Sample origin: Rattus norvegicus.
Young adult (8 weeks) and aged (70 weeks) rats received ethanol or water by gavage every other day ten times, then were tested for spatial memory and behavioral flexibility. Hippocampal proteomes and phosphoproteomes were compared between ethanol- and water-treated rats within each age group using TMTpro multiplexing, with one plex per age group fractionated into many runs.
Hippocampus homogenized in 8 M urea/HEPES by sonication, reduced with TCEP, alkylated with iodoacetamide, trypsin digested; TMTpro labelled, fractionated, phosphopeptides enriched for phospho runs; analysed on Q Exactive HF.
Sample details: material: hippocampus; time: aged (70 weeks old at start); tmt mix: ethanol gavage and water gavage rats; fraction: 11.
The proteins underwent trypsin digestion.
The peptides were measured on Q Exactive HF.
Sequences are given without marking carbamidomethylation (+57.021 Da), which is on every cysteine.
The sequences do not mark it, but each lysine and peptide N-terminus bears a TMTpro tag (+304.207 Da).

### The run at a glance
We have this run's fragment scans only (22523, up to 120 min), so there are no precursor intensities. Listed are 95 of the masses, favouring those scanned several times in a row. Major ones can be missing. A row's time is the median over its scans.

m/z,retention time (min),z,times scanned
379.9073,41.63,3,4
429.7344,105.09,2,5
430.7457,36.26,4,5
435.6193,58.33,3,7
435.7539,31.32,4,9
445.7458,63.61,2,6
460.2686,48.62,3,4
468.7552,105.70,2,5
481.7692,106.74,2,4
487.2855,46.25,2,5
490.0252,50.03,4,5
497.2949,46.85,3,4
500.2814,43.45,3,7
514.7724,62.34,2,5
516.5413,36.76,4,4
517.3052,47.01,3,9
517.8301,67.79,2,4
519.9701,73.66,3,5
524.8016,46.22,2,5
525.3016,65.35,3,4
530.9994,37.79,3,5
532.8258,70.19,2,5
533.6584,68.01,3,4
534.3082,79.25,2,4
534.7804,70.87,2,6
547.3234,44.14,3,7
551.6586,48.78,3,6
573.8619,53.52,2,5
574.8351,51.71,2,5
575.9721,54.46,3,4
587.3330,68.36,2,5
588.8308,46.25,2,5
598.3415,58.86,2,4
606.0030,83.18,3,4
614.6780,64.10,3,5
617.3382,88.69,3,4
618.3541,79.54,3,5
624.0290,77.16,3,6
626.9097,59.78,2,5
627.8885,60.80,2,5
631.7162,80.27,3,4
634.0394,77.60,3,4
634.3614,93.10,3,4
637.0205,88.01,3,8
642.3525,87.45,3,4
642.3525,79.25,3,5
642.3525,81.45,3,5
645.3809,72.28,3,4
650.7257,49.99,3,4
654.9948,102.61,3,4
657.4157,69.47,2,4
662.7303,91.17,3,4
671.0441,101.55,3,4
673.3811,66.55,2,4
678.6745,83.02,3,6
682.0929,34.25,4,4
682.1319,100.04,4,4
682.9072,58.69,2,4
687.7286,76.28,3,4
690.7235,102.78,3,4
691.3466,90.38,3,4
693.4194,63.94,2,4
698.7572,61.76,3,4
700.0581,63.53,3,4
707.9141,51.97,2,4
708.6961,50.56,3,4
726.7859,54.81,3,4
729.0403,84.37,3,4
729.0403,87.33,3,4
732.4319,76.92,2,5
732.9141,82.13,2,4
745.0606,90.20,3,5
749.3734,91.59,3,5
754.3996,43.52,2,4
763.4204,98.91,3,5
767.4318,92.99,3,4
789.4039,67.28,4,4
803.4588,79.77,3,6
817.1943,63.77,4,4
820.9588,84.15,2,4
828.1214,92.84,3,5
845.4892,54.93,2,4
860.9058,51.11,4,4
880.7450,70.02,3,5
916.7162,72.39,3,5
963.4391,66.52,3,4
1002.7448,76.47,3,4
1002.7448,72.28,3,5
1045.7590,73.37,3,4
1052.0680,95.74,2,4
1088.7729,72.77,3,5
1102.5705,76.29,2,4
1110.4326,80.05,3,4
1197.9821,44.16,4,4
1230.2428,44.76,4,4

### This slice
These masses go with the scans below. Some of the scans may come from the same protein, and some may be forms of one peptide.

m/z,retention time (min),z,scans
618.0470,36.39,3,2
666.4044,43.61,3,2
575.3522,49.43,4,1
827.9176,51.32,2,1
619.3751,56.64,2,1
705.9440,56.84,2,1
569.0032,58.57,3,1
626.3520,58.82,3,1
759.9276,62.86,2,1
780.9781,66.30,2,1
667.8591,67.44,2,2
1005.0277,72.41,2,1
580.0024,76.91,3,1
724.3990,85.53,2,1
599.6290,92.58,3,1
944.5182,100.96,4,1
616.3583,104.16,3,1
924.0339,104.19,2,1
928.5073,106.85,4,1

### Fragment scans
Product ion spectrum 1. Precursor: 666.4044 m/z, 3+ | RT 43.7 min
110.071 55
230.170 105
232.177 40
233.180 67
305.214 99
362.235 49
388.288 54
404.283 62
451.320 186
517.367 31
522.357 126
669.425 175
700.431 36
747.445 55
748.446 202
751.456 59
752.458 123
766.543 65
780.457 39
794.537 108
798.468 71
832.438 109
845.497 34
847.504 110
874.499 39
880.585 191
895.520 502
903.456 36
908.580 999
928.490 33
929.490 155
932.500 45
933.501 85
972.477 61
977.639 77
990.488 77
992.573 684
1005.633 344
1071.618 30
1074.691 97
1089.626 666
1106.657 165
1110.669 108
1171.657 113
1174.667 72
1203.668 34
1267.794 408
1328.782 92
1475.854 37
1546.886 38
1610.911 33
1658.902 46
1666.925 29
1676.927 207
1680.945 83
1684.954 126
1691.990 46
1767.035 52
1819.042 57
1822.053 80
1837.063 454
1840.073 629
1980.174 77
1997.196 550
Best candidate: GKNPPPEFAK
ID confidence: confident, 99%
Source protein: Importin subunit alpha (Kpna6, Q3KR98)
Ions assigned:
110.071 55 ?
230.170 105 ?
232.177 40 ?
233.180 67 ?
305.214 99 tag ion
362.235 49 b(1)+
388.288 54 ?
404.283 62 ?
451.320 186 y(1)+
517.367 31 ?
522.357 126 y(2)+
669.425 175 y(3)+
700.431 36 ?
747.445 55 ?
748.446 202 ?
751.456 59 ?
752.458 123 ?
766.543 65 a(2)+
780.457 39 y(4)-H2O+
794.537 108 b(2)+
798.468 71 y(4)+
832.438 109 ?
845.497 34 ?
847.504 110 ?
874.499 39 ?
880.585 191 a(3)+
895.520 502 y(5)+
903.456 36 ?
908.580 999 b(3)+
928.490 33 ?
929.490 155 ?
932.500 45 ?
933.501 85 ?
972.477 61 ?
977.639 77 a(4)+
990.488 77 ?
992.573 684 y(6)+
1005.633 344 b(4)+
1071.618 30 y(7)-H2O+
1074.691 97 ?
1089.626 666 y(7)+
1106.657 165 ?
1110.669 108 ?
1171.657 113 ?
1174.667 72 ?
1203.668 34 y(8)+
1267.794 408 ?
1328.782 92 b(7)+
1475.854 37 b(8)+
1546.886 38 b(9)+
1610.911 33 ?
1658.902 46 ?
1666.925 29 ?
1676.927 207 ?
1680.945 83 ?
1684.954 126 ?
1691.990 46 ?
1767.035 52 ?
1819.042 57 ?
1822.053 80 ?
1837.063 454 ?
1840.073 629 ?
1980.174 77 ?
1997.196 550 parent+

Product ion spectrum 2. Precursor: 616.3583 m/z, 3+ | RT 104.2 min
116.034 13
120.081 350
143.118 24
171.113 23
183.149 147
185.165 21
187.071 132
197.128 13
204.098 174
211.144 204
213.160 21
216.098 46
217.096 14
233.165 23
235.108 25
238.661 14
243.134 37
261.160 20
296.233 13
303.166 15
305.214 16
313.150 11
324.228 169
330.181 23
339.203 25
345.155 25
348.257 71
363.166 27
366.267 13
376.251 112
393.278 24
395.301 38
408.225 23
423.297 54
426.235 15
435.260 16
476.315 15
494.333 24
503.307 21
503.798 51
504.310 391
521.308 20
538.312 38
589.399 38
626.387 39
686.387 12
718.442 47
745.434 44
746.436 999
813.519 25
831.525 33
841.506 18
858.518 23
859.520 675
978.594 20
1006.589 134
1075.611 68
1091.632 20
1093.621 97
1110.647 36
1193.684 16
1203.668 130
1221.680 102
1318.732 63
Best candidate: AQLELFSQPLLVAN
ID confidence: confident, 99%
Source protein: Hyccin PI4KA lipid kinase complex subunit 2 (Hycc2, A0ABK0LQQ4)
Ions assigned:
116.034 13 y(1)-NH3+
120.081 350 imm F
143.118 24 int VA-CO
171.113 23 int VA
183.149 147 int PL-CO
185.165 21 int LV-CO
187.071 132 y(2)-NH3+
197.128 13 ?
204.098 174 y(2)+
211.144 204 int PL
213.160 21 int LV
216.098 46 int SQ
217.096 14 int FS-H2O
233.165 23 int LF-CO
235.108 25 int FS
238.661 14 ?
243.134 37 int LE
261.160 20 int LF
296.233 13 ?
303.166 15 y(3)+
305.214 16 tag ion
313.150 11 int SQP
324.228 169 int PLL
330.181 23 ?
339.203 25 int QPL
345.155 25 int FSQ-H2O
348.257 71 a(1)+
363.166 27 int FSQ
366.267 13 ?
376.251 112 b(1)+
393.278 24 ?
395.301 38 ?
408.225 23 ?
423.297 54 int PLLV
426.235 15 int SQPL
435.260 16 ?
476.315 15 a(2)+
494.333 24 int PLLVA
503.307 21 ?
503.798 51 ?
504.310 391 b(2)+
521.308 20 ?
538.312 38 ?
589.399 38 a(3)+
626.387 39 y(6)+
686.387 12 ?
718.442 47 a(4)+
745.434 44 ?
746.436 999 b(4)+
813.519 25 ?
831.525 33 a(5)+
841.506 18 b(5)-H2O+
858.518 23 ?
859.520 675 b(5)+
978.594 20 a(6)+
1006.589 134 b(6)+
1075.611 68 b(7)-H2O+
1091.632 20 ?
1093.621 97 b(7)+
1110.647 36 ?
1193.684 16 a(8)+
1203.668 130 b(8)-H2O+
1221.680 102 b(8)+
1318.732 63 b(9)+

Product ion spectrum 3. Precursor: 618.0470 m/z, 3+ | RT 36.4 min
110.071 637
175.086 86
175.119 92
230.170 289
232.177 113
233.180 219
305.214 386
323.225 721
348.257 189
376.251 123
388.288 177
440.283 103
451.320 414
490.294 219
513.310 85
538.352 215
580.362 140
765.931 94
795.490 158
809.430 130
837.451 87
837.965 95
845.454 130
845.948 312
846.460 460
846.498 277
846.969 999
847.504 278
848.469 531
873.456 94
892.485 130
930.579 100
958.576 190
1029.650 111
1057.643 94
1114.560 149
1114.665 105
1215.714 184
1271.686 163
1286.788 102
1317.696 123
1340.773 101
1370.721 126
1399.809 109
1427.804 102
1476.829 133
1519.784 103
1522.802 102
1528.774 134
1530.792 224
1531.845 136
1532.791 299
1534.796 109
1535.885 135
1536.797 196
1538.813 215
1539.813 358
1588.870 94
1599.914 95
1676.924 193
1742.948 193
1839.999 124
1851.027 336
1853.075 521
Best candidate: RQLQQVGTVSK
ID confidence: fairly confident, 90%
Source protein: Mitochondrial amidoxime reducing component 2 (Mtarc2, O88994)
Ions assigned:
110.071 637 ?
175.086 86 ?
175.119 92 ?
230.170 289 ?
232.177 113 ?
233.180 219 ?
305.214 386 tag ion
323.225 721 ?
348.257 189 ?
376.251 123 ?
388.288 177 ?
440.283 103 ?
451.320 414 y(1)+
490.294 219 ?
513.310 85 ?
538.352 215 y(2)+
580.362 140 ?
765.931 94 ?
795.490 158 y(5)+
809.430 130 ?
837.451 87 ?
837.965 95 ?
845.454 130 ?
845.948 312 ?
846.460 460 ?
846.498 277 ?
846.969 999 ?
847.504 278 ?
848.469 531 ?
873.456 94 ?
892.485 130 ?
930.579 100 a(5)+
958.576 190 b(5)+
1029.650 111 a(6)+
1057.643 94 b(6)+
1114.560 149 ?
1114.665 105 b(7)+
1215.714 184 b(8)+
1271.686 163 ?
1286.788 102 ?
1317.696 123 ?
1340.773 101 ?
1370.721 126 ?
1399.809 109 ?
1427.804 102 ?
1476.829 133 ?
1519.784 103 ?
1522.802 102 ?
1528.774 134 ?
1530.792 224 ?
1531.845 136 ?
1532.791 299 ?
1534.796 109 ?
1535.885 135 ?
1536.797 196 ?
1538.813 215 ?
1539.813 358 ?
1588.870 94 ?
1599.914 95 ?
1676.924 193 ?
1742.948 193 ?
1839.999 124 ?
1851.027 336 ?
1853.075 521 ?

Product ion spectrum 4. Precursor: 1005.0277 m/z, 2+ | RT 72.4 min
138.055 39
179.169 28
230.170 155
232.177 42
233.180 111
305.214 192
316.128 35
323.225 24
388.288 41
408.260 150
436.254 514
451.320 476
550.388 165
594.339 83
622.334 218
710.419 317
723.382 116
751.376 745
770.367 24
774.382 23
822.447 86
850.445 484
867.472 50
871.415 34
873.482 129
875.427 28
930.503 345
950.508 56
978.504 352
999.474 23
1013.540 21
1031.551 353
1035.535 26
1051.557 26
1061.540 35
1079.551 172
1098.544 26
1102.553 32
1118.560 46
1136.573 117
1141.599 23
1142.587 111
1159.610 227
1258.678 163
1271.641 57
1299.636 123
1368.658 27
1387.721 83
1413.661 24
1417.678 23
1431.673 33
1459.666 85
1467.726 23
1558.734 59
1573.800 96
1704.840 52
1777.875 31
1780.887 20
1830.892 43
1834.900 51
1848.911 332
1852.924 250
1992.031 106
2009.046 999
Best candidate: MWEVQTGYCVK
ID confidence: confident, 99%
Source protein: Platelet-activating factor acetylhydrolase IB subunit alpha (Pafah1b1, P63004)
Ions assigned:
138.055 39 ?
179.169 28 ?
230.170 155 ?
232.177 42 ?
233.180 111 ?
305.214 192 tag ion
316.128 35 int WE
323.225 24 ?
388.288 41 ?
408.260 150 a(1)+
436.254 514 b(1)+
451.320 476 y(1)+
550.388 165 y(2)+
594.339 83 a(2)+
622.334 218 b(2)+
710.419 317 y(3)+
723.382 116 a(3)+
751.376 745 b(3)+
770.367 24 ?
774.382 23 ?
822.447 86 a(4)+
850.445 484 b(4)+
867.472 50 ?
871.415 34 ?
873.482 129 y(4)+
875.427 28 ?
930.503 345 y(5)+
950.508 56 a(5)+
978.504 352 b(5)+
999.474 23 ?
1013.540 21 y(6)-H2O+
1031.551 353 y(6)+
1035.535 26 ?
1051.557 26 a(6)+
1061.540 35 b(6)-H2O+
1079.551 172 b(6)+
1098.544 26 ?
1102.553 32 ?
1118.560 46 b(7)-H2O+
1136.573 117 b(7)+
1141.599 23 y(7)-H2O+
1142.587 111 y(7)-NH3+
1159.610 227 y(7)+
1258.678 163 y(8)+
1271.641 57 a(8)+
1299.636 123 b(8)+
1368.658 27 ?
1387.721 83 y(9)+
1413.661 24 ?
1417.678 23 ?
1431.673 33 a(9)+
1459.666 85 b(9)+
1467.726 23 ?
1558.734 59 b(10)+
1573.800 96 y(10)+
1704.840 52 ?
1777.875 31 ?
1780.887 20 ?
1830.892 43 ?
1834.900 51 ?
1848.911 332 ?
1852.924 250 ?
1992.031 106 ?
2009.046 999 parent+

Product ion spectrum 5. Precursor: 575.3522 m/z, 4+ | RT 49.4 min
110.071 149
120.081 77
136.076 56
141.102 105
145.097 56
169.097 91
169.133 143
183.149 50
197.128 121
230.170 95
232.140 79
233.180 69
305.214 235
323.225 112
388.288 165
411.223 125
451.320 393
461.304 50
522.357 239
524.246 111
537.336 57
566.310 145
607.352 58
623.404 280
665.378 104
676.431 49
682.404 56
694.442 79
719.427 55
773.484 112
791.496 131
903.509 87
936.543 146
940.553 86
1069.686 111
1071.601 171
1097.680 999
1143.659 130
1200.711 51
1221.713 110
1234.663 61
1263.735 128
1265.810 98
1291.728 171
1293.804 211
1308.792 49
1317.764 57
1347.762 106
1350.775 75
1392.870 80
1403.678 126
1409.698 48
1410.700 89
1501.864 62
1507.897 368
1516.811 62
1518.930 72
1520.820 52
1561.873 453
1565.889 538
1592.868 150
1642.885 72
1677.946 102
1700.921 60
Best candidate: SSSVKPVVDPATAK
ID confidence: confident, 99%
Source protein: Anamorsin (Ciapin1, Q5XID1)
Ions assigned:
110.071 149 ?
120.081 77 ?
136.076 56 ?
141.102 105 ?
145.097 56 ?
169.097 91 ?
169.133 143 ?
183.149 50 ?
197.128 121 ?
230.170 95 ?
232.140 79 ?
233.180 69 ?
305.214 235 tag ion
323.225 112 ?
388.288 165 ?
411.223 125 int PVVD
451.320 393 y(1)+
461.304 50 ?
522.357 239 y(2)+
524.246 111 ?
537.336 57 ?
566.310 145 b(3)+
607.352 58 ?
623.404 280 y(3)+
665.378 104 b(4)+
676.431 49 y(4)-H2O+
682.404 56 ?
694.442 79 y(4)+
719.427 55 ?
773.484 112 y(5)-H2O+
791.496 131 y(5)+
903.509 87 ?
936.543 146 ?
940.553 86 ?
1069.686 111 a(5)+
1071.601 171 ?
1097.680 999 b(5)+
1143.659 130 ?
1200.711 51 ?
1221.713 110 ?
1234.663 61 ?
1263.735 128 ?
1265.810 98 a(7)+
1291.728 171 ?
1293.804 211 b(7)+
1308.792 49 ?
1317.764 57 ?
1347.762 106 ?
1350.775 75 ?
1392.870 80 b(8)+
1403.678 126 ?
1409.698 48 ?
1410.700 89 ?
1501.864 62 ?
1507.897 368 b(9)+
1516.811 62 ?
1518.930 72 ?
1520.820 52 ?
1561.873 453 ?
1565.889 538 ?
1592.868 150 ?
1642.885 72 ?
1677.946 102 ?
1700.921 60 ?

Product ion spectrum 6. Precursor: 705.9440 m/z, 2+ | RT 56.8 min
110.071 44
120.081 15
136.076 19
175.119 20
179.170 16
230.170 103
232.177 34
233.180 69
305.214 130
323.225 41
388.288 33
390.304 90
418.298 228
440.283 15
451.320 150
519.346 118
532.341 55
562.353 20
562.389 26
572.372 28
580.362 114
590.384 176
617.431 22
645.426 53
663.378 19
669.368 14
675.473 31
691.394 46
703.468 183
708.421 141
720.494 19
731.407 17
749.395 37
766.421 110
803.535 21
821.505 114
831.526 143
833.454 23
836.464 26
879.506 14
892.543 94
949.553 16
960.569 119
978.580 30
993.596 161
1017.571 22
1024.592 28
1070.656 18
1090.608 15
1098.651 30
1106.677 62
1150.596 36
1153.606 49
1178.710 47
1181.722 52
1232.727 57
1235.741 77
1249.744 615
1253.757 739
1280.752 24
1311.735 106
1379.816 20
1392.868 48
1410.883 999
Best candidate: LTALQEK
ID confidence: confident, 99%
Source protein: Sarcolemmal membrane-associated protein (Slmap, A0A8I6AWK8)
Ions assigned:
110.071 44 ?
120.081 15 ?
136.076 19 ?
175.119 20 ?
179.170 16 ?
230.170 103 ?
232.177 34 ?
233.180 69 ?
305.214 130 tag ion
323.225 41 ?
388.288 33 ?
390.304 90 a(1)+
418.298 228 b(1)+
440.283 15 ?
451.320 150 y(1)+
519.346 118 b(2)+
532.341 55 ?
562.353 20 y(2)-H2O+
562.389 26 a(3)+
572.372 28 b(3)-H2O+
580.362 114 y(2)+
590.384 176 b(3)+
617.431 22 ?
645.426 53 ?
663.378 19 ?
669.368 14 ?
675.473 31 a(4)+
691.394 46 y(3)-NH3+
703.468 183 b(4)+
708.421 141 y(3)+
720.494 19 ?
731.407 17 ?
749.395 37 ?
766.421 110 ?
803.535 21 a(5)+
821.505 114 y(4)+
831.526 143 b(5)+
833.454 23 ?
836.464 26 ?
879.506 14 ?
892.543 94 y(5)+
949.553 16 ?
960.569 119 b(6)+
978.580 30 ?
993.596 161 y(6)+
1017.571 22 ?
1024.592 28 ?
1070.656 18 ?
1090.608 15 ?
1098.651 30 ?
1106.677 62 ?
1150.596 36 ?
1153.606 49 ?
1178.710 47 ?
1181.722 52 ?
1232.727 57 ?
1235.741 77 ?
1249.744 615 ?
1253.757 739 ?
1280.752 24 ?
1311.735 106 ?
1379.816 20 ?
1392.868 48 ?
1410.883 999 parent+

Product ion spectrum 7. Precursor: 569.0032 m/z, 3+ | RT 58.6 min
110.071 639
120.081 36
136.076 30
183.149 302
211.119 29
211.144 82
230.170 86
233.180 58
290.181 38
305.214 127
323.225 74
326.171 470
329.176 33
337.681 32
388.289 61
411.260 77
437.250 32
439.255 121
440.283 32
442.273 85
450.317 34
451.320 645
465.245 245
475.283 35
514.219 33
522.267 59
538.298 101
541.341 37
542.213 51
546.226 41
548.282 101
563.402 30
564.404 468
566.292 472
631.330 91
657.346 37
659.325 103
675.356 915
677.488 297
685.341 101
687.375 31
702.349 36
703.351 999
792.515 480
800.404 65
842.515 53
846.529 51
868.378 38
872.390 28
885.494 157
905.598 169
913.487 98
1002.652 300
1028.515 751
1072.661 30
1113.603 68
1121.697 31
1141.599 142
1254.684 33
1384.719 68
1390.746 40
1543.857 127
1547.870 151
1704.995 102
Best candidate: CTHPLDLLK
ID confidence: confident, 99%
Source protein: Mitochondrial dicarboxylate carrier (Slc25a10, O89035)
Ions assigned:
110.071 639 imm H
120.081 36 ?
136.076 30 ?
183.149 302 int PL-CO
211.119 29 ?
211.144 82 int PL
230.170 86 ?
233.180 58 ?
290.181 38 ?
305.214 127 tag ion
323.225 74 ?
326.171 470 int PLD
329.176 33 ?
337.681 32 ?
388.289 61 ?
411.260 77 ?
437.250 32 a(1)+
439.255 121 int PLDL
440.283 32 ?
442.273 85 ?
450.317 34 ?
451.320 645 y(1)+
465.245 245 b(1)+
475.283 35 ?
514.219 33 ?
522.267 59 ?
538.298 101 a(2)+
541.341 37 ?
542.213 51 ?
546.226 41 ?
548.282 101 b(2)-H2O+
563.402 30 ?
564.404 468 y(2)+
566.292 472 b(2)+
631.330 91 ?
657.346 37 ?
659.325 103 ?
675.356 915 a(3)+
677.488 297 y(3)+
685.341 101 b(3)-H2O+
687.375 31 ?
702.349 36 ?
703.351 999 b(3)+
792.515 480 y(4)+
800.404 65 b(4)+
842.515 53 ?
846.529 51 ?
868.378 38 ?
872.390 28 ?
885.494 157 a(5)+
905.598 169 y(5)+
913.487 98 b(5)+
1002.652 300 y(6)+
1028.515 751 b(6)+
1072.661 30 ?
1113.603 68 a(7)+
1121.697 31 y(7)-H2O+
1141.599 142 b(7)+
1254.684 33 b(8)+
1384.719 68 ?
1390.746 40 ?
1543.857 127 ?
1547.870 151 ?
1704.995 102 parent+

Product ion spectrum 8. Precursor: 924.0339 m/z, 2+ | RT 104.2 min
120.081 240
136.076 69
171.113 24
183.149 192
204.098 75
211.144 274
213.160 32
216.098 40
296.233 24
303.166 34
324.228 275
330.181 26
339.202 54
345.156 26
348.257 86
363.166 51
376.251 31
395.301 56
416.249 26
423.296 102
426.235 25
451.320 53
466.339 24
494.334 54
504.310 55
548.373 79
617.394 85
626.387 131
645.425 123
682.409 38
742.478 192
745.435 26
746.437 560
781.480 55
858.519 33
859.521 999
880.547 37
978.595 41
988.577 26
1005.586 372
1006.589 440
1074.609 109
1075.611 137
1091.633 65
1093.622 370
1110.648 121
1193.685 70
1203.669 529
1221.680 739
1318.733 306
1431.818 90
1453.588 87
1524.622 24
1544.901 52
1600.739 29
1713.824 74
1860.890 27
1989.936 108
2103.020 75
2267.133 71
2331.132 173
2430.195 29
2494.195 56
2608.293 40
The same neutral mass as scan 2, in a different charge state and at about the same time. The peaks in common include that scan's b(5)+, b(6)+, b(7)+, b(8)+, b(9)+, y(2)+, y(3)+ and y(6)+.
Best candidate: AQLELFSQPLLVAN
ID confidence: confident, 99%
Source protein: Hyccin PI4KA lipid kinase complex subunit 2 (Hycc2, A0ABK0LQQ4)
Ions assigned:
120.081 240 imm F
136.076 69 ?
171.113 24 int VA
183.149 192 int PL-CO
204.098 75 y(2)+
211.144 274 int PL
213.160 32 int LV
216.098 40 int SQ
296.233 24 ?
303.166 34 y(3)+
324.228 275 int PLL
330.181 26 ?
339.202 54 int QPL
345.156 26 int FSQ-H2O
348.257 86 a(1)+
363.166 51 int FSQ
376.251 31 b(1)+
395.301 56 ?
416.249 26 y(4)+
423.296 102 int PLLV
426.235 25 int SQPL
451.320 53 ?
466.339 24 ?
494.334 54 int PLLVA
504.310 55 b(2)+
548.373 79 ?
617.394 85 b(3)+
626.387 131 y(6)+
645.425 123 ?
682.409 38 ?
742.478 192 ?
745.435 26 ?
746.437 560 b(4)+
781.480 55 ?
858.519 33 ?
859.521 999 b(5)+
880.547 37 ?
978.595 41 a(6)+
988.577 26 b(6)-H2O+
1005.586 372 ?
1006.589 440 b(6)+
1074.609 109 ?
1075.611 137 b(7)-H2O+
1091.633 65 ?
1093.622 370 b(7)+
1110.648 121 ?
1193.685 70 a(8)+
1203.669 529 b(8)-H2O+
1221.680 739 b(8)+
1318.733 306 b(9)+
1431.818 90 b(10)+
1453.588 87 ?
1524.622 24 ?
1544.901 52 b(11)+
1600.739 29 ?
1713.824 74 ?
1860.890 27 ?
1989.936 108 ?
2103.020 75 ?
2267.133 71 ?
2331.132 173 ?
2430.195 29 ?
2494.195 56 ?
2608.293 40 ?

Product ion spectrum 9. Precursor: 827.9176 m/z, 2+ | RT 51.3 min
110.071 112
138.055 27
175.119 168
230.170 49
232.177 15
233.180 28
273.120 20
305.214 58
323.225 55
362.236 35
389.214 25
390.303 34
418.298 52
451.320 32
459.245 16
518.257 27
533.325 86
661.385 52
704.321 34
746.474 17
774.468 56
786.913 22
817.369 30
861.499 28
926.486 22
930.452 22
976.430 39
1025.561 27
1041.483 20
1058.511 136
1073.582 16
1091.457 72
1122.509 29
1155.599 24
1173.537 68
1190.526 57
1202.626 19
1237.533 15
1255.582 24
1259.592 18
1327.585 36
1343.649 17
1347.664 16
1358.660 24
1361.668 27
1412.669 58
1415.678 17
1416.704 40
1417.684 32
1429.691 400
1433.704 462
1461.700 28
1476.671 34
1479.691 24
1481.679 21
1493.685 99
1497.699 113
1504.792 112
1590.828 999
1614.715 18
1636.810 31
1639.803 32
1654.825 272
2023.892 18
Best candidate: IDQISM(ox)EEVDR
ID confidence: fairly confident, 90%
Source protein: Developmentally-regulated GTP-binding protein 2 (Drg2, A6HF46)
Ions assigned:
110.071 112 ?
138.055 27 ?
175.119 168 y(1)+
230.170 49 ?
232.177 15 ?
233.180 28 ?
273.120 20 y(2)-NH3+
305.214 58 tag ion
323.225 55 ?
362.236 35 ?
389.214 25 y(3)+
390.303 34 a(1)+
418.298 52 b(1)+
451.320 32 ?
459.245 16 ?
518.257 27 y(4)+
533.325 86 b(2)+
661.385 52 b(3)+
704.321 34 ?
746.474 17 a(4)+
774.468 56 b(4)+
786.913 22 ?
817.369 30 y(7)-CH4SO+
861.499 28 b(5)+
926.486 22 ?
930.452 22 y(8)-CH4SO+
976.430 39 ?
1025.561 27 ?
1041.483 20 ?
1058.511 136 y(9)-CH4SO+
1073.582 16 b(7)-CH4SO+
1091.457 72 ?
1122.509 29 y(9)+
1155.599 24 ?
1173.537 68 y(10)-CH4SO+
1190.526 57 ?
1202.626 19 b(8)-CH4SO+
1237.533 15 y(10)+
1255.582 24 ?
1259.592 18 ?
1327.585 36 ?
1343.649 17 ?
1347.664 16 ?
1358.660 24 ?
1361.668 27 ?
1412.669 58 ?
1415.678 17 ?
1416.704 40 ?
1417.684 32 ?
1429.691 400 ?
1433.704 462 ?
1461.700 28 ?
1476.671 34 ?
1479.691 24 ?
1481.679 21 ?
1493.685 99 ?
1497.699 113 ?
1504.792 112 ?
1590.828 999 ?
1614.715 18 ?
1636.810 31 ?
1639.803 32 ?
1654.825 272 parent+
2023.892 18 ?

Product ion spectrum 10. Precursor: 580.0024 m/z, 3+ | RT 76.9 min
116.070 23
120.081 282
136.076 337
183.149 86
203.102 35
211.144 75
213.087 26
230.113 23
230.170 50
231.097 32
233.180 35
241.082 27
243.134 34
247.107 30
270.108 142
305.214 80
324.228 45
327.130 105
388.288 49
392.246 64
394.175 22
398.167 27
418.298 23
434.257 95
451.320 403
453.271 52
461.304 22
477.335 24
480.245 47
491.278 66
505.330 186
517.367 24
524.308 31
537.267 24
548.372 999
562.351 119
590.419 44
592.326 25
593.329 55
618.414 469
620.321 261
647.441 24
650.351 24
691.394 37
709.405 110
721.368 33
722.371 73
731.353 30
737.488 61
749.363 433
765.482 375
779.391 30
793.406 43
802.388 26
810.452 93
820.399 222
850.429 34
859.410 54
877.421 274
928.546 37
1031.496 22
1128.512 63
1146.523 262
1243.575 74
Best candidate: SLLFYTEEK
ID confidence: confident, 99%
Source protein: Tectonin beta-propeller repeat containing 2 (Tecpr2, A0ABK0LI88)
Ions assigned:
116.070 23 ?
120.081 282 imm F
136.076 337 imm Y
183.149 86 ?
203.102 35 ?
211.144 75 ?
213.087 26 ?
230.113 23 ?
230.170 50 ?
231.097 32 ?
233.180 35 ?
241.082 27 ?
243.134 34 ?
247.107 30 ?
270.108 142 ?
305.214 80 tag ion
324.228 45 ?
327.130 105 ?
388.288 49 ?
392.246 64 b(1)+
394.175 22 ?
398.167 27 ?
418.298 23 ?
434.257 95 ?
451.320 403 y(1)+
453.271 52 ?
461.304 22 ?
477.335 24 a(2)+
480.245 47 ?
491.278 66 ?
505.330 186 b(2)+
517.367 24 ?
524.308 31 ?
537.267 24 ?
548.372 999 ?
562.351 119 y(2)-H2O+
590.419 44 a(3)+
592.326 25 ?
593.329 55 ?
618.414 469 b(3)+
620.321 261 ?
647.441 24 ?
650.351 24 ?
691.394 37 y(3)-H2O+
709.405 110 y(3)+
721.368 33 ?
722.371 73 ?
731.353 30 ?
737.488 61 a(4)+
749.363 433 ?
765.482 375 b(4)+
779.391 30 ?
793.406 43 ?
802.388 26 ?
810.452 93 y(4)+
820.399 222 ?
850.429 34 ?
859.410 54 ?
877.421 274 ?
928.546 37 b(5)+
1031.496 22 ?
1128.512 63 ?
1146.523 262 ?
1243.575 74 ?

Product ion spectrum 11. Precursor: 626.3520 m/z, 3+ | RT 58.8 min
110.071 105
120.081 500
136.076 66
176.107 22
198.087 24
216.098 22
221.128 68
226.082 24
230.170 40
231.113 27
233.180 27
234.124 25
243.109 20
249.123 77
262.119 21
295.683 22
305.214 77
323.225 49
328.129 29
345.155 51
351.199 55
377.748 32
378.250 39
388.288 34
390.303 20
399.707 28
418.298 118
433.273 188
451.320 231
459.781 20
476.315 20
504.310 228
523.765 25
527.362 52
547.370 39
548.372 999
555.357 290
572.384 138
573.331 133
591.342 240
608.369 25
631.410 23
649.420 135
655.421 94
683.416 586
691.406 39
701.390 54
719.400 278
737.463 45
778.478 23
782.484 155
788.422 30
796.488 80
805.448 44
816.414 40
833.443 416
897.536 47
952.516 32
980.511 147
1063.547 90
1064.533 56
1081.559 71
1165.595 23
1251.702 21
Best candidate: QASQNFTFTPK
ID confidence: confident, 99%
Source protein: Asparaginyl-tRNA synthetase (Nars2, A0A8I6A5J1)
Ions assigned:
110.071 105 ?
120.081 500 imm F
136.076 66 ?
176.107 22 ?
198.087 24 int SQ-H2O
216.098 22 int SQ
221.128 68 int FT-CO
226.082 24 ?
230.170 40 ?
231.113 27 int FT-H2O
233.180 27 ?
234.124 25 int NF-CO
243.109 20 int QN
249.123 77 int FT
262.119 21 int NF
295.683 22 ?
305.214 77 tag ion
323.225 49 ?
328.129 29 ?
345.155 51 ?
351.199 55 ?
377.748 32 ?
378.250 39 ?
388.288 34 ?
390.303 20 ?
399.707 28 ?
418.298 118 ?
433.273 188 b(1)+
451.320 231 y(1)+
459.781 20 ?
476.315 20 a(2)+
504.310 228 b(2)+
523.765 25 ?
527.362 52 ?
547.370 39 ?
548.372 999 y(2)+
555.357 290 ?
572.384 138 ?
573.331 133 b(3)-H2O+
591.342 240 b(3)+
608.369 25 ?
631.410 23 y(3)-H2O+
649.420 135 y(3)+
655.421 94 ?
683.416 586 ?
691.406 39 a(4)+
701.390 54 b(4)-H2O+
719.400 278 b(4)+
737.463 45 ?
778.478 23 y(4)-H2O+
782.484 155 ?
788.422 30 ?
796.488 80 y(4)+
805.448 44 a(5)+
816.414 40 b(5)-NH3+
833.443 416 b(5)+
897.536 47 y(5)+
952.516 32 a(6)+
980.511 147 b(6)+
1063.547 90 b(7)-H2O+
1064.533 56 b(7)-NH3+
1081.559 71 b(7)+
1165.595 23 ?
1251.702 21 ?

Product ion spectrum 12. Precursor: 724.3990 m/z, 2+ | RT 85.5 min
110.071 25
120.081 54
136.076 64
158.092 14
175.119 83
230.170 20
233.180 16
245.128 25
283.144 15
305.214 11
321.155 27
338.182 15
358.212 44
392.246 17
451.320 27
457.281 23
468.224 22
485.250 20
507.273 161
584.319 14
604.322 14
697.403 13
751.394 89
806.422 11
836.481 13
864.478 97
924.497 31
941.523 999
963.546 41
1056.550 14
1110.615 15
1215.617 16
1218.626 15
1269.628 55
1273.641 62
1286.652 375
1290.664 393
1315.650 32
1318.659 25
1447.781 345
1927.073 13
Best candidate: SDPFLVFYR
ID confidence: confident, 99%
Source protein: Copine-5 (Cpne5, A0A8I6A0U5)
Ions assigned:
110.071 25 ?
120.081 54 imm F
136.076 64 imm Y
158.092 14 y(1)-NH3+
175.119 83 y(1)+
230.170 20 ?
233.180 16 ?
245.128 25 int PF
283.144 15 ?
305.214 11 tag ion
321.155 27 y(2)-NH3+
338.182 15 y(2)+
358.212 44 int PFL
392.246 17 b(1)+
451.320 27 ?
457.281 23 int PFLV
468.224 22 y(3)-NH3+
485.250 20 y(3)+
507.273 161 b(2)+
584.319 14 y(4)+
604.322 14 b(3)+
697.403 13 y(5)+
751.394 89 b(4)+
806.422 11 ?
836.481 13 a(5)+
864.478 97 b(5)+
924.497 31 y(7)-NH3+
941.523 999 y(7)+
963.546 41 b(6)+
1056.550 14 y(8)+
1110.615 15 b(7)+
1215.617 16 ?
1218.626 15 ?
1269.628 55 ?
1273.641 62 ?
1286.652 375 ?
1290.664 393 ?
1315.650 32 ?
1318.659 25 ?
1447.781 345 parent+
1927.073 13 ?

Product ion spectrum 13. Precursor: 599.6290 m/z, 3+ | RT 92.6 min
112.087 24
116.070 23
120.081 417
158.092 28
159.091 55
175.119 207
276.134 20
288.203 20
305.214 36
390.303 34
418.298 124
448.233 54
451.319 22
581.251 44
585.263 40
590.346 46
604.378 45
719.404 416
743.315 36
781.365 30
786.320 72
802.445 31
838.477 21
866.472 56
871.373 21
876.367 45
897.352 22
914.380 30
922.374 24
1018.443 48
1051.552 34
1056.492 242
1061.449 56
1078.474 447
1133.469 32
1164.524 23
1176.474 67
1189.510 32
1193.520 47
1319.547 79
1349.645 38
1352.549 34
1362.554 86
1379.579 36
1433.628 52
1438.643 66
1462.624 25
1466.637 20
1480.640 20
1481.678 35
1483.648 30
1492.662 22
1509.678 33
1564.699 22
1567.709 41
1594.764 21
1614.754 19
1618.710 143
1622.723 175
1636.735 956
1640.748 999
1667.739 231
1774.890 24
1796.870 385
Best candidate: LWDFQGFECIR + a sodium ion in place of a proton (+21.982 Da) (site open)
ID confidence: fairly confident, 90%
Source protein: Platelet-activating factor acetylhydrolase IB subunit alpha (Pafah1b1, P63004)
Ions assigned:
112.087 24 imm R-NH3
116.070 23 ?
120.081 417 imm F
158.092 28 y(1)-NH3+
159.091 55 imm W
175.119 207 y(1)+
276.134 20 ?
288.203 20 y(2)+
305.214 36 tag ion
390.303 34 a(1)+
418.298 124 b(1)+
448.233 54 y(3)+
451.319 22 ?
581.251 44 y(4)-H2O+
585.263 40 ?
590.346 46 ?
604.378 45 b(2)+
719.404 416 b(3)+
743.315 36 ?
781.365 30 ?
786.320 72 y(6)-NH3+
802.445 31 ?
838.477 21 a(4)+
866.472 56 b(4)+
871.373 21 ?
876.367 45 ?
897.352 22 ?
914.380 30 y(7)-NH3+
922.374 24 ?
1018.443 48 ?
1051.552 34 b(6)+
1056.492 242 ?
1061.449 56 y(8)-NH3+
1078.474 447 y(8)+
1133.469 32 ?
1164.524 23 ?
1176.474 67 y(9)-NH3+
1189.510 32 ?
1193.520 47 ?
1319.547 79 ?
1349.645 38 b(8)+
1352.549 34 ?
1362.554 86 y(10)-NH3+
1379.579 36 y(10)+
1433.628 52 ?
1438.643 66 ?
1462.624 25 ?
1466.637 20 ?
1480.640 20 ?
1481.678 35 a(9)+
1483.648 30 ?
1492.662 22 b(9)-NH3+
1509.678 33 b(9)+
1564.699 22 ?
1567.709 41 ?
1594.764 21 ?
1614.754 19 ?
1618.710 143 ?
1622.723 175 ?
1636.735 956 ?
1640.748 999 ?
1667.739 231 ?
1774.890 24 ?
1796.870 385 parent+

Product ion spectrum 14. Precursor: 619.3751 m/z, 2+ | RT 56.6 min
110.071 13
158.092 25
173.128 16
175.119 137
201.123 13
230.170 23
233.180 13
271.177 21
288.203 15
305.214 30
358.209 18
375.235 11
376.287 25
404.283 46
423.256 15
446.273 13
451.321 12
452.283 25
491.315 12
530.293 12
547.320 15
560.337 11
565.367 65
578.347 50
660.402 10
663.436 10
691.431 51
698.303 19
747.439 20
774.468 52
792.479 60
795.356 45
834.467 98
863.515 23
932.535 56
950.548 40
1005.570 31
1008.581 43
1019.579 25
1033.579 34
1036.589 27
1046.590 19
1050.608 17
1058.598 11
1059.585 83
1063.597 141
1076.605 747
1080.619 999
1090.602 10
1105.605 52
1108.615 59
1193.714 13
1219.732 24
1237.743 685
Best candidate: TATITASIR
ID confidence: leaning, 70%
Other possibilities: TAITTASIR [doubtful, 5%]
Ions assigned (top candidate):
110.071 13 ?
158.092 25 y(1)-NH3+
173.128 16 ?
175.119 137 y(1)+
201.123 13 ?
230.170 23 ?
233.180 13 ?
271.177 21 y(2)-NH3+
288.203 15 y(2)+
305.214 30 tag ion
358.209 18 y(3)-NH3+
375.235 11 y(3)+
376.287 25 ?
404.283 46 ?
423.256 15 ?
446.273 13 y(4)+
451.321 12 ?
452.283 25 ?
491.315 12 ?
530.293 12 y(5)-NH3+
547.320 15 y(5)+
560.337 11 b(3)-H2O+
565.367 65 ?
578.347 50 b(3)+
660.402 10 y(6)+
663.436 10 a(4)+
691.431 51 b(4)+
698.303 19 ?
747.439 20 ?
774.468 52 b(5)-H2O+
792.479 60 b(5)+
795.356 45 ?
834.467 98 ?
863.515 23 b(6)+
932.535 56 b(7)-H2O+
950.548 40 b(7)+
1005.570 31 ?
1008.581 43 ?
1019.579 25 ?
1033.579 34 ?
1036.589 27 ?
1046.590 19 ?
1050.608 17 ?
1058.598 11 ?
1059.585 83 ?
1063.597 141 ?
1076.605 747 ?
1080.619 999 ?
1090.602 10 ?
1105.605 52 ?
1108.615 59 ?
1193.714 13 ?
1219.732 24 ?
1237.743 685 parent+

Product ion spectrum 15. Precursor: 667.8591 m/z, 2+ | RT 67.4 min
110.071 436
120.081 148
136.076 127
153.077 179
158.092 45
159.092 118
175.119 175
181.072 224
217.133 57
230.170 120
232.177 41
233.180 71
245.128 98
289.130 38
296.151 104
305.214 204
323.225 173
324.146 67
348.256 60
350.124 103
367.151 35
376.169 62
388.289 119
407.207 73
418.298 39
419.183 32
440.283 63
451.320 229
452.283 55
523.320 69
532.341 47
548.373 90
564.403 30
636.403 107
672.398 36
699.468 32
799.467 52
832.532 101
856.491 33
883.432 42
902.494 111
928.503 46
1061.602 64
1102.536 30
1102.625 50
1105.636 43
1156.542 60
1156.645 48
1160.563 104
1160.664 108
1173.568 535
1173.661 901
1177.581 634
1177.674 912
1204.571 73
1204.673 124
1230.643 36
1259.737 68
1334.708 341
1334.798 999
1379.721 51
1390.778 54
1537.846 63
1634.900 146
Best candidate: FAIYETMR
ID confidence: fairly confident, 90%
Source protein: Mitochondrial dicarboxylate carrier (Slc25a10, O89035)
Ions assigned:
110.071 436 ?
120.081 148 imm F
136.076 127 imm Y
153.077 179 ?
158.092 45 y(1)-NH3+
159.092 118 ?
175.119 175 y(1)+
181.072 224 ?
217.133 57 ?
230.170 120 ?
232.177 41 ?
233.180 71 ?
245.128 98 ?
289.130 38 y(2)-NH3+
296.151 104 ?
305.214 204 tag ion
323.225 173 ?
324.146 67 ?
348.256 60 ?
350.124 103 ?
367.151 35 ?
376.169 62 ?
388.289 119 ?
407.207 73 y(3)+
418.298 39 ?
419.183 32 ?
440.283 63 ?
451.320 229 ?
452.283 55 b(1)+
523.320 69 b(2)+
532.341 47 ?
548.373 90 ?
564.403 30 ?
636.403 107 b(3)+
672.398 36 ?
699.468 32 ?
799.467 52 b(4)+
832.532 101 ?
856.491 33 ?
883.432 42 y(7)+
902.494 111 ?
928.503 46 b(5)+
1061.602 64 ?
1102.536 30 ?
1102.625 50 ?
1105.636 43 ?
1156.542 60 ?
1156.645 48 ?
1160.563 104 ?
1160.664 108 ?
1173.568 535 ?
1173.661 901 ?
1177.581 634 ?
1177.674 912 ?
1204.571 73 ?
1204.673 124 ?
1230.643 36 ?
1259.737 68 ?
1334.708 341 parent+
1334.798 999 ?
1379.721 51 ?
1390.778 54 ?
1537.846 63 ?
1634.900 146 ?

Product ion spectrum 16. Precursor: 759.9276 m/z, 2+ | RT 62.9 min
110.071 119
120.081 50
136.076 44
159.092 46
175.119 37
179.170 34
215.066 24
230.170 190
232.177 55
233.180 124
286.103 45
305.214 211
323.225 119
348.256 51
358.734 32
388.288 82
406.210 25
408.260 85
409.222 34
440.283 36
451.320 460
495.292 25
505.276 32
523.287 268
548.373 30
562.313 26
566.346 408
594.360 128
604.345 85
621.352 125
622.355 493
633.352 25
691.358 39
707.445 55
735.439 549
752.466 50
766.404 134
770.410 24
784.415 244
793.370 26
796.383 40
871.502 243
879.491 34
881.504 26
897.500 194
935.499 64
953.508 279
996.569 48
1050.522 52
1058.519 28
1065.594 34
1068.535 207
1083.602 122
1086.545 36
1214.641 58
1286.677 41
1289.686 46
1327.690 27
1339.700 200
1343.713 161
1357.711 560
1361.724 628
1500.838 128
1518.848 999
Best candidate: MSVIW(diox)DK
ID confidence: fairly confident, 90%
Source protein: Dihydropyrimidinase-related protein 2 (Dpysl2, P47942) (or a close relative)
Ions assigned:
110.071 119 ?
120.081 50 ?
136.076 44 ?
159.092 46 imm W
175.119 37 ?
179.170 34 ?
215.066 24 ?
230.170 190 ?
232.177 55 ?
233.180 124 ?
286.103 45 ?
305.214 211 tag ion
323.225 119 ?
348.256 51 ?
358.734 32 ?
388.288 82 ?
406.210 25 ?
408.260 85 a(1)+
409.222 34 ?
440.283 36 ?
451.320 460 y(1)+
495.292 25 a(2)+
505.276 32 b(2)-H2O+
523.287 268 b(2)+
548.373 30 ?
562.313 26 ?
566.346 408 y(2)+
594.360 128 a(3)+
604.345 85 b(3)-H2O+
621.352 125 ?
622.355 493 b(3)+
633.352 25 ?
691.358 39 ?
707.445 55 a(4)+
735.439 549 b(4)+
752.466 50 ?
766.404 134 y(3)-H2O+
770.410 24 ?
784.415 244 y(3)+
793.370 26 ?
796.383 40 ?
871.502 243 ?
879.491 34 y(4)-H2O+
881.504 26 ?
897.500 194 y(4)+
935.499 64 b(5)-H2O+
953.508 279 b(5)+
996.569 48 y(5)+
1050.522 52 b(6)-H2O+
1058.519 28 ?
1065.594 34 y(6)-H2O+
1068.535 207 b(6)+
1083.602 122 y(6)+
1086.545 36 ?
1214.641 58 ?
1286.677 41 ?
1289.686 46 ?
1327.690 27 ?
1339.700 200 ?
1343.713 161 ?
1357.711 560 ?
1361.724 628 ?
1500.838 128 ?
1518.848 999 parent+

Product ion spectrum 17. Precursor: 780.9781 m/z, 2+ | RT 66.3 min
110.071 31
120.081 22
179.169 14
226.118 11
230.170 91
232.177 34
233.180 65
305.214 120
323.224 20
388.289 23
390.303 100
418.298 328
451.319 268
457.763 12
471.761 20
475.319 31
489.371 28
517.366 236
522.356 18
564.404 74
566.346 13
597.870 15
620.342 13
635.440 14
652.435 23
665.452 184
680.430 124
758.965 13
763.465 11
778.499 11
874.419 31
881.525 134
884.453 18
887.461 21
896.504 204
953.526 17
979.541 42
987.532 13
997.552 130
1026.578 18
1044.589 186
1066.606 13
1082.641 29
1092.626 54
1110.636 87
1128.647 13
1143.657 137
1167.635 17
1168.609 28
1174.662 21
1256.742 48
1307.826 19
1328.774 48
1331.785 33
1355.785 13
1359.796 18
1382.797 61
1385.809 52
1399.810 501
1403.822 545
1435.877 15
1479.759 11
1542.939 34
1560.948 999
Best candidate: LVYTDTIK
ID confidence: confident, 99%
Source protein: Acyl-coenzyme A thioesterase 11 (Acot11, F1LX28)
Ions assigned:
110.071 31 ?
120.081 22 ?
179.169 14 ?
226.118 11 ?
230.170 91 ?
232.177 34 ?
233.180 65 ?
305.214 120 tag ion
323.224 20 ?
388.289 23 ?
390.303 100 a(1)+
418.298 328 b(1)+
451.319 268 y(1)+
457.763 12 ?
471.761 20 ?
475.319 31 ?
489.371 28 a(2)+
517.366 236 b(2)+
522.356 18 ?
564.404 74 y(2)+
566.346 13 ?
597.870 15 ?
620.342 13 ?
635.440 14 ?
652.435 23 a(3)+
665.452 184 y(3)+
680.430 124 b(3)+
758.965 13 ?
763.465 11 b(4)-H2O+
778.499 11 ?
874.419 31 ?
881.525 134 y(5)+
884.453 18 ?
887.461 21 ?
896.504 204 b(5)+
953.526 17 ?
979.541 42 b(6)-H2O+
987.532 13 ?
997.552 130 b(6)+
1026.578 18 y(6)-H2O+
1044.589 186 y(6)+
1066.606 13 ?
1082.641 29 a(7)+
1092.626 54 b(7)-H2O+
1110.636 87 b(7)+
1128.647 13 ?
1143.657 137 y(7)+
1167.635 17 ?
1168.609 28 ?
1174.662 21 ?
1256.742 48 ?
1307.826 19 ?
1328.774 48 ?
1331.785 33 ?
1355.785 13 ?
1359.796 18 ?
1382.797 61 ?
1385.809 52 ?
1399.810 501 ?
1403.822 545 ?
1435.877 15 ?
1479.759 11 ?
1542.939 34 ?
1560.948 999 parent+

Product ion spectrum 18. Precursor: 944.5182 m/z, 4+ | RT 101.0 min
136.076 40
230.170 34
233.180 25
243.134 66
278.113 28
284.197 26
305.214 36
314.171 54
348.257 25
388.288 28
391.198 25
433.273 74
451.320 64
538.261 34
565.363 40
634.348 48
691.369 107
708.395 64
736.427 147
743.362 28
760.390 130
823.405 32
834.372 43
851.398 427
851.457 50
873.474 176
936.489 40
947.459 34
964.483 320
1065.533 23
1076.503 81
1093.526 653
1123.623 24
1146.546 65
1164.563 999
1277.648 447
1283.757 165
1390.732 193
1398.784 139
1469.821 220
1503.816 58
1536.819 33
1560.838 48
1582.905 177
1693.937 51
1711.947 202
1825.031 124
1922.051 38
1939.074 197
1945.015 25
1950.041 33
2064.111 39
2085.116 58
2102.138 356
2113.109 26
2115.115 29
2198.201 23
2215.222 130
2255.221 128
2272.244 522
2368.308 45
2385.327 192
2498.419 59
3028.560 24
Best candidate: QSNGCIEALLLGIYNLEIADKDGNNK
ID confidence: confident, 99%
Source protein: Hyccin PI4KA lipid kinase complex subunit 2 (Hycc2, A0ABK0LQQ4)
Ions assigned:
136.076 40 imm Y
230.170 34 ?
233.180 25 ?
243.134 66 int IE
278.113 28 int YN
284.197 26 int LLG
305.214 36 tag ion
314.171 54 int IEA
348.257 25 ?
388.288 28 ?
391.198 25 int IYN
433.273 74 b(1)+
451.320 64 y(1)+
538.261 34 ?
565.363 40 y(2)+
634.348 48 b(3)+
691.369 107 b(4)+
708.395 64 ?
736.427 147 y(4)+
743.362 28 ?
760.390 130 ?
823.405 32 a(5)+
834.372 43 b(5)-NH3+
851.398 427 b(5)+
851.457 50 y(5)+
873.474 176 ?
936.489 40 a(6)+
947.459 34 b(6)-NH3+
964.483 320 b(6)+
1065.533 23 a(7)+
1076.503 81 b(7)-NH3+
1093.526 653 b(7)+
1123.623 24 ?
1146.546 65 b(8)-H2O+
1164.563 999 b(8)+
1277.648 447 b(9)+
1283.757 165 y(6)+
1390.732 193 b(10)+
1398.784 139 y(7)+
1469.821 220 y(8)+
1503.816 58 b(11)+
1536.819 33 ?
1560.838 48 b(12)+
1582.905 177 y(9)+
1693.937 51 y(10)-H2O+
1711.947 202 y(10)+
1825.031 124 y(11)+
1922.051 38 y(12)-NH3+
1939.074 197 y(12)+
1945.015 25 ?
1950.041 33 ?
2064.111 39 b(16)+
2085.116 58 y(13)-NH3+
2102.138 356 y(13)+
2113.109 26 ?
2115.115 29 ?
2198.201 23 y(14)-NH3+
2215.222 130 y(14)+
2255.221 128 y(15)-NH3+
2272.244 522 y(15)+
2368.308 45 y(16)-NH3+
2385.327 192 y(16)+
2498.419 59 y(17)+
3028.560 24 ?

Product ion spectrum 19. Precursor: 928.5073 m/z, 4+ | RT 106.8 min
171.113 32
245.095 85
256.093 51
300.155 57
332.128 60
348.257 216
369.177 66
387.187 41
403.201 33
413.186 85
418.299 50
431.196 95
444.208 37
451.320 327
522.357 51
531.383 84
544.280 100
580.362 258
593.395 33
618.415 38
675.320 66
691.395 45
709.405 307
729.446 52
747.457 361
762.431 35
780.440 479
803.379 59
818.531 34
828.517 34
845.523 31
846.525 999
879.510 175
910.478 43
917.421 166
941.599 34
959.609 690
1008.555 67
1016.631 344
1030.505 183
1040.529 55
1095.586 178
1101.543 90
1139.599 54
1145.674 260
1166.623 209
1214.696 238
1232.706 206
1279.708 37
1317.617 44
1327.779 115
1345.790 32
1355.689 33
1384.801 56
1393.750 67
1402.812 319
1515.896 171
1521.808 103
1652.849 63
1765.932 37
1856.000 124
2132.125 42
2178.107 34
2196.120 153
Best candidate: LISEVIGESLGIPM(ox)SVLMGANIASEVAEEK
ID confidence: fairly confident, 95%
Source protein: Glycerol-3-phosphate dehydrogenase [NAD(+)], cytoplasmic (Gpd1, O35077)
Ions assigned:
171.113 32 int IG
245.095 85 int PM(ox)
256.093 51 ?
300.155 57 int IGE
332.128 60 int PM(ox)S
348.257 216 ?
369.177 66 ?
387.187 41 int IGES
403.201 33 ?
413.186 85 ?
418.299 50 b(1)+
431.196 95 int PM(ox)SV
444.208 37 ?
451.320 327 y(1)+
522.357 51 ?
531.383 84 b(2)+
544.280 100 int PM(ox)SVL
580.362 258 y(2)+
593.395 33 ?
618.415 38 b(3)+
675.320 66 int PM(ox)SVLM
691.395 45 y(3)-H2O+
709.405 307 y(3)+
729.446 52 b(4)-H2O+
747.457 361 b(4)+
762.431 35 y(4)-H2O+
780.440 479 y(4)+
803.379 59 ?
818.531 34 a(5)+
828.517 34 b(5)-H2O+
845.523 31 ?
846.525 999 b(5)+
879.510 175 y(5)+
910.478 43 ?
917.421 166 ?
941.599 34 b(6)-H2O+
959.609 690 b(6)+
1008.555 67 y(6)+
1016.631 344 b(7)+
1030.505 183 ?
1040.529 55 ?
1095.586 178 y(7)+
1101.543 90 ?
1139.599 54 ?
1145.674 260 b(8)+
1166.623 209 y(8)+
1214.696 238 b(9)-H2O+
1232.706 206 b(9)+
1279.708 37 y(9)+
1317.617 44 ?
1327.779 115 b(10)-H2O+
1345.790 32 b(10)+
1355.689 33 ?
1384.801 56 b(11)-H2O+
1393.750 67 y(10)+
1402.812 319 b(11)+
1515.896 171 b(12)+
1521.808 103 y(12)+
1652.849 63 y(13)+
1765.932 37 y(14)+
1856.000 124 parent++
2132.125 42 y(18)-CH4SO+
2178.107 34 y(18)-H2O+
2196.120 153 y(18)+

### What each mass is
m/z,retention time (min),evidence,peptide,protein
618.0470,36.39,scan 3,RQLQQVGTVSK,Mtarc2
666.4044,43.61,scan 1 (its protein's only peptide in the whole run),GKNPPPEFAK,Kpna6 (rests on one peptide)
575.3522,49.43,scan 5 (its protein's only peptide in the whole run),SSSVKPVVDPATAK,Ciapin1 (rests on one peptide)
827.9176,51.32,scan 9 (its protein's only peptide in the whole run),IDQISM(ox)EEVDR,Drg2 (rests on one peptide)
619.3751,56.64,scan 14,TATITASIR (uncertain),-
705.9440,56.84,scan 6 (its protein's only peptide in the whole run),LTALQEK,Slmap (rests on one peptide)
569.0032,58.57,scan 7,CTHPLDLLK,Slc25a10
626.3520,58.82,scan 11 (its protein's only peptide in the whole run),QASQNFTFTPK,Nars2 (rests on one peptide)
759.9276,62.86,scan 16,MSVIW(diox)DK,Dpysl2 (or a close relative)
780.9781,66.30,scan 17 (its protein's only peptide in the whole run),LVYTDTIK,Acot11 (rests on one peptide)
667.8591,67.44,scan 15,FAIYETMR,Slc25a10
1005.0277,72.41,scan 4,MWEVQTGYCVK,Pafah1b1
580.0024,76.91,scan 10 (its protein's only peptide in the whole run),SLLFYTEEK,Tecpr2 (rests on one peptide)
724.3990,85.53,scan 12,SDPFLVFYR,Cpne5
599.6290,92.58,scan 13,"LWDFQGFECIR, carrying a sodium ion in place of a proton (+21.982 Da) at an undetermined site",Pafah1b1
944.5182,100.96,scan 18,QSNGCIEALLLGIYNLEIADKDGNNK,Hycc2
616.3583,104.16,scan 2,AQLELFSQPLLVAN,Hycc2
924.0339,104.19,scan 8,AQLELFSQPLLVAN,Hycc2
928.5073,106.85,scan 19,LISEVIGESLGIPM(ox)SVLMGANIASEVAEEK,Gpd1

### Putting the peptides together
- Scans 2, 8 and 18: 2 peptides of Hyccin PI4KA lipid kinase complex subunit 2 (Hycc2, A0ABK0LQQ4). These scans cover residues 96-121 and 267-280 of its 616 residues.
- Scans 4 and 13: 2 peptides of Platelet-activating factor acetylhydrolase IB subunit alpha (Pafah1b1, P63004). These scans cover residues 176-186 and 218-228 of its 410 residues.
- Scans 7 and 15: 2 peptides of Mitochondrial dicarboxylate carrier (Slc25a10, O89035). These scans cover residues 22-30 and 78-85 of its 286 residues.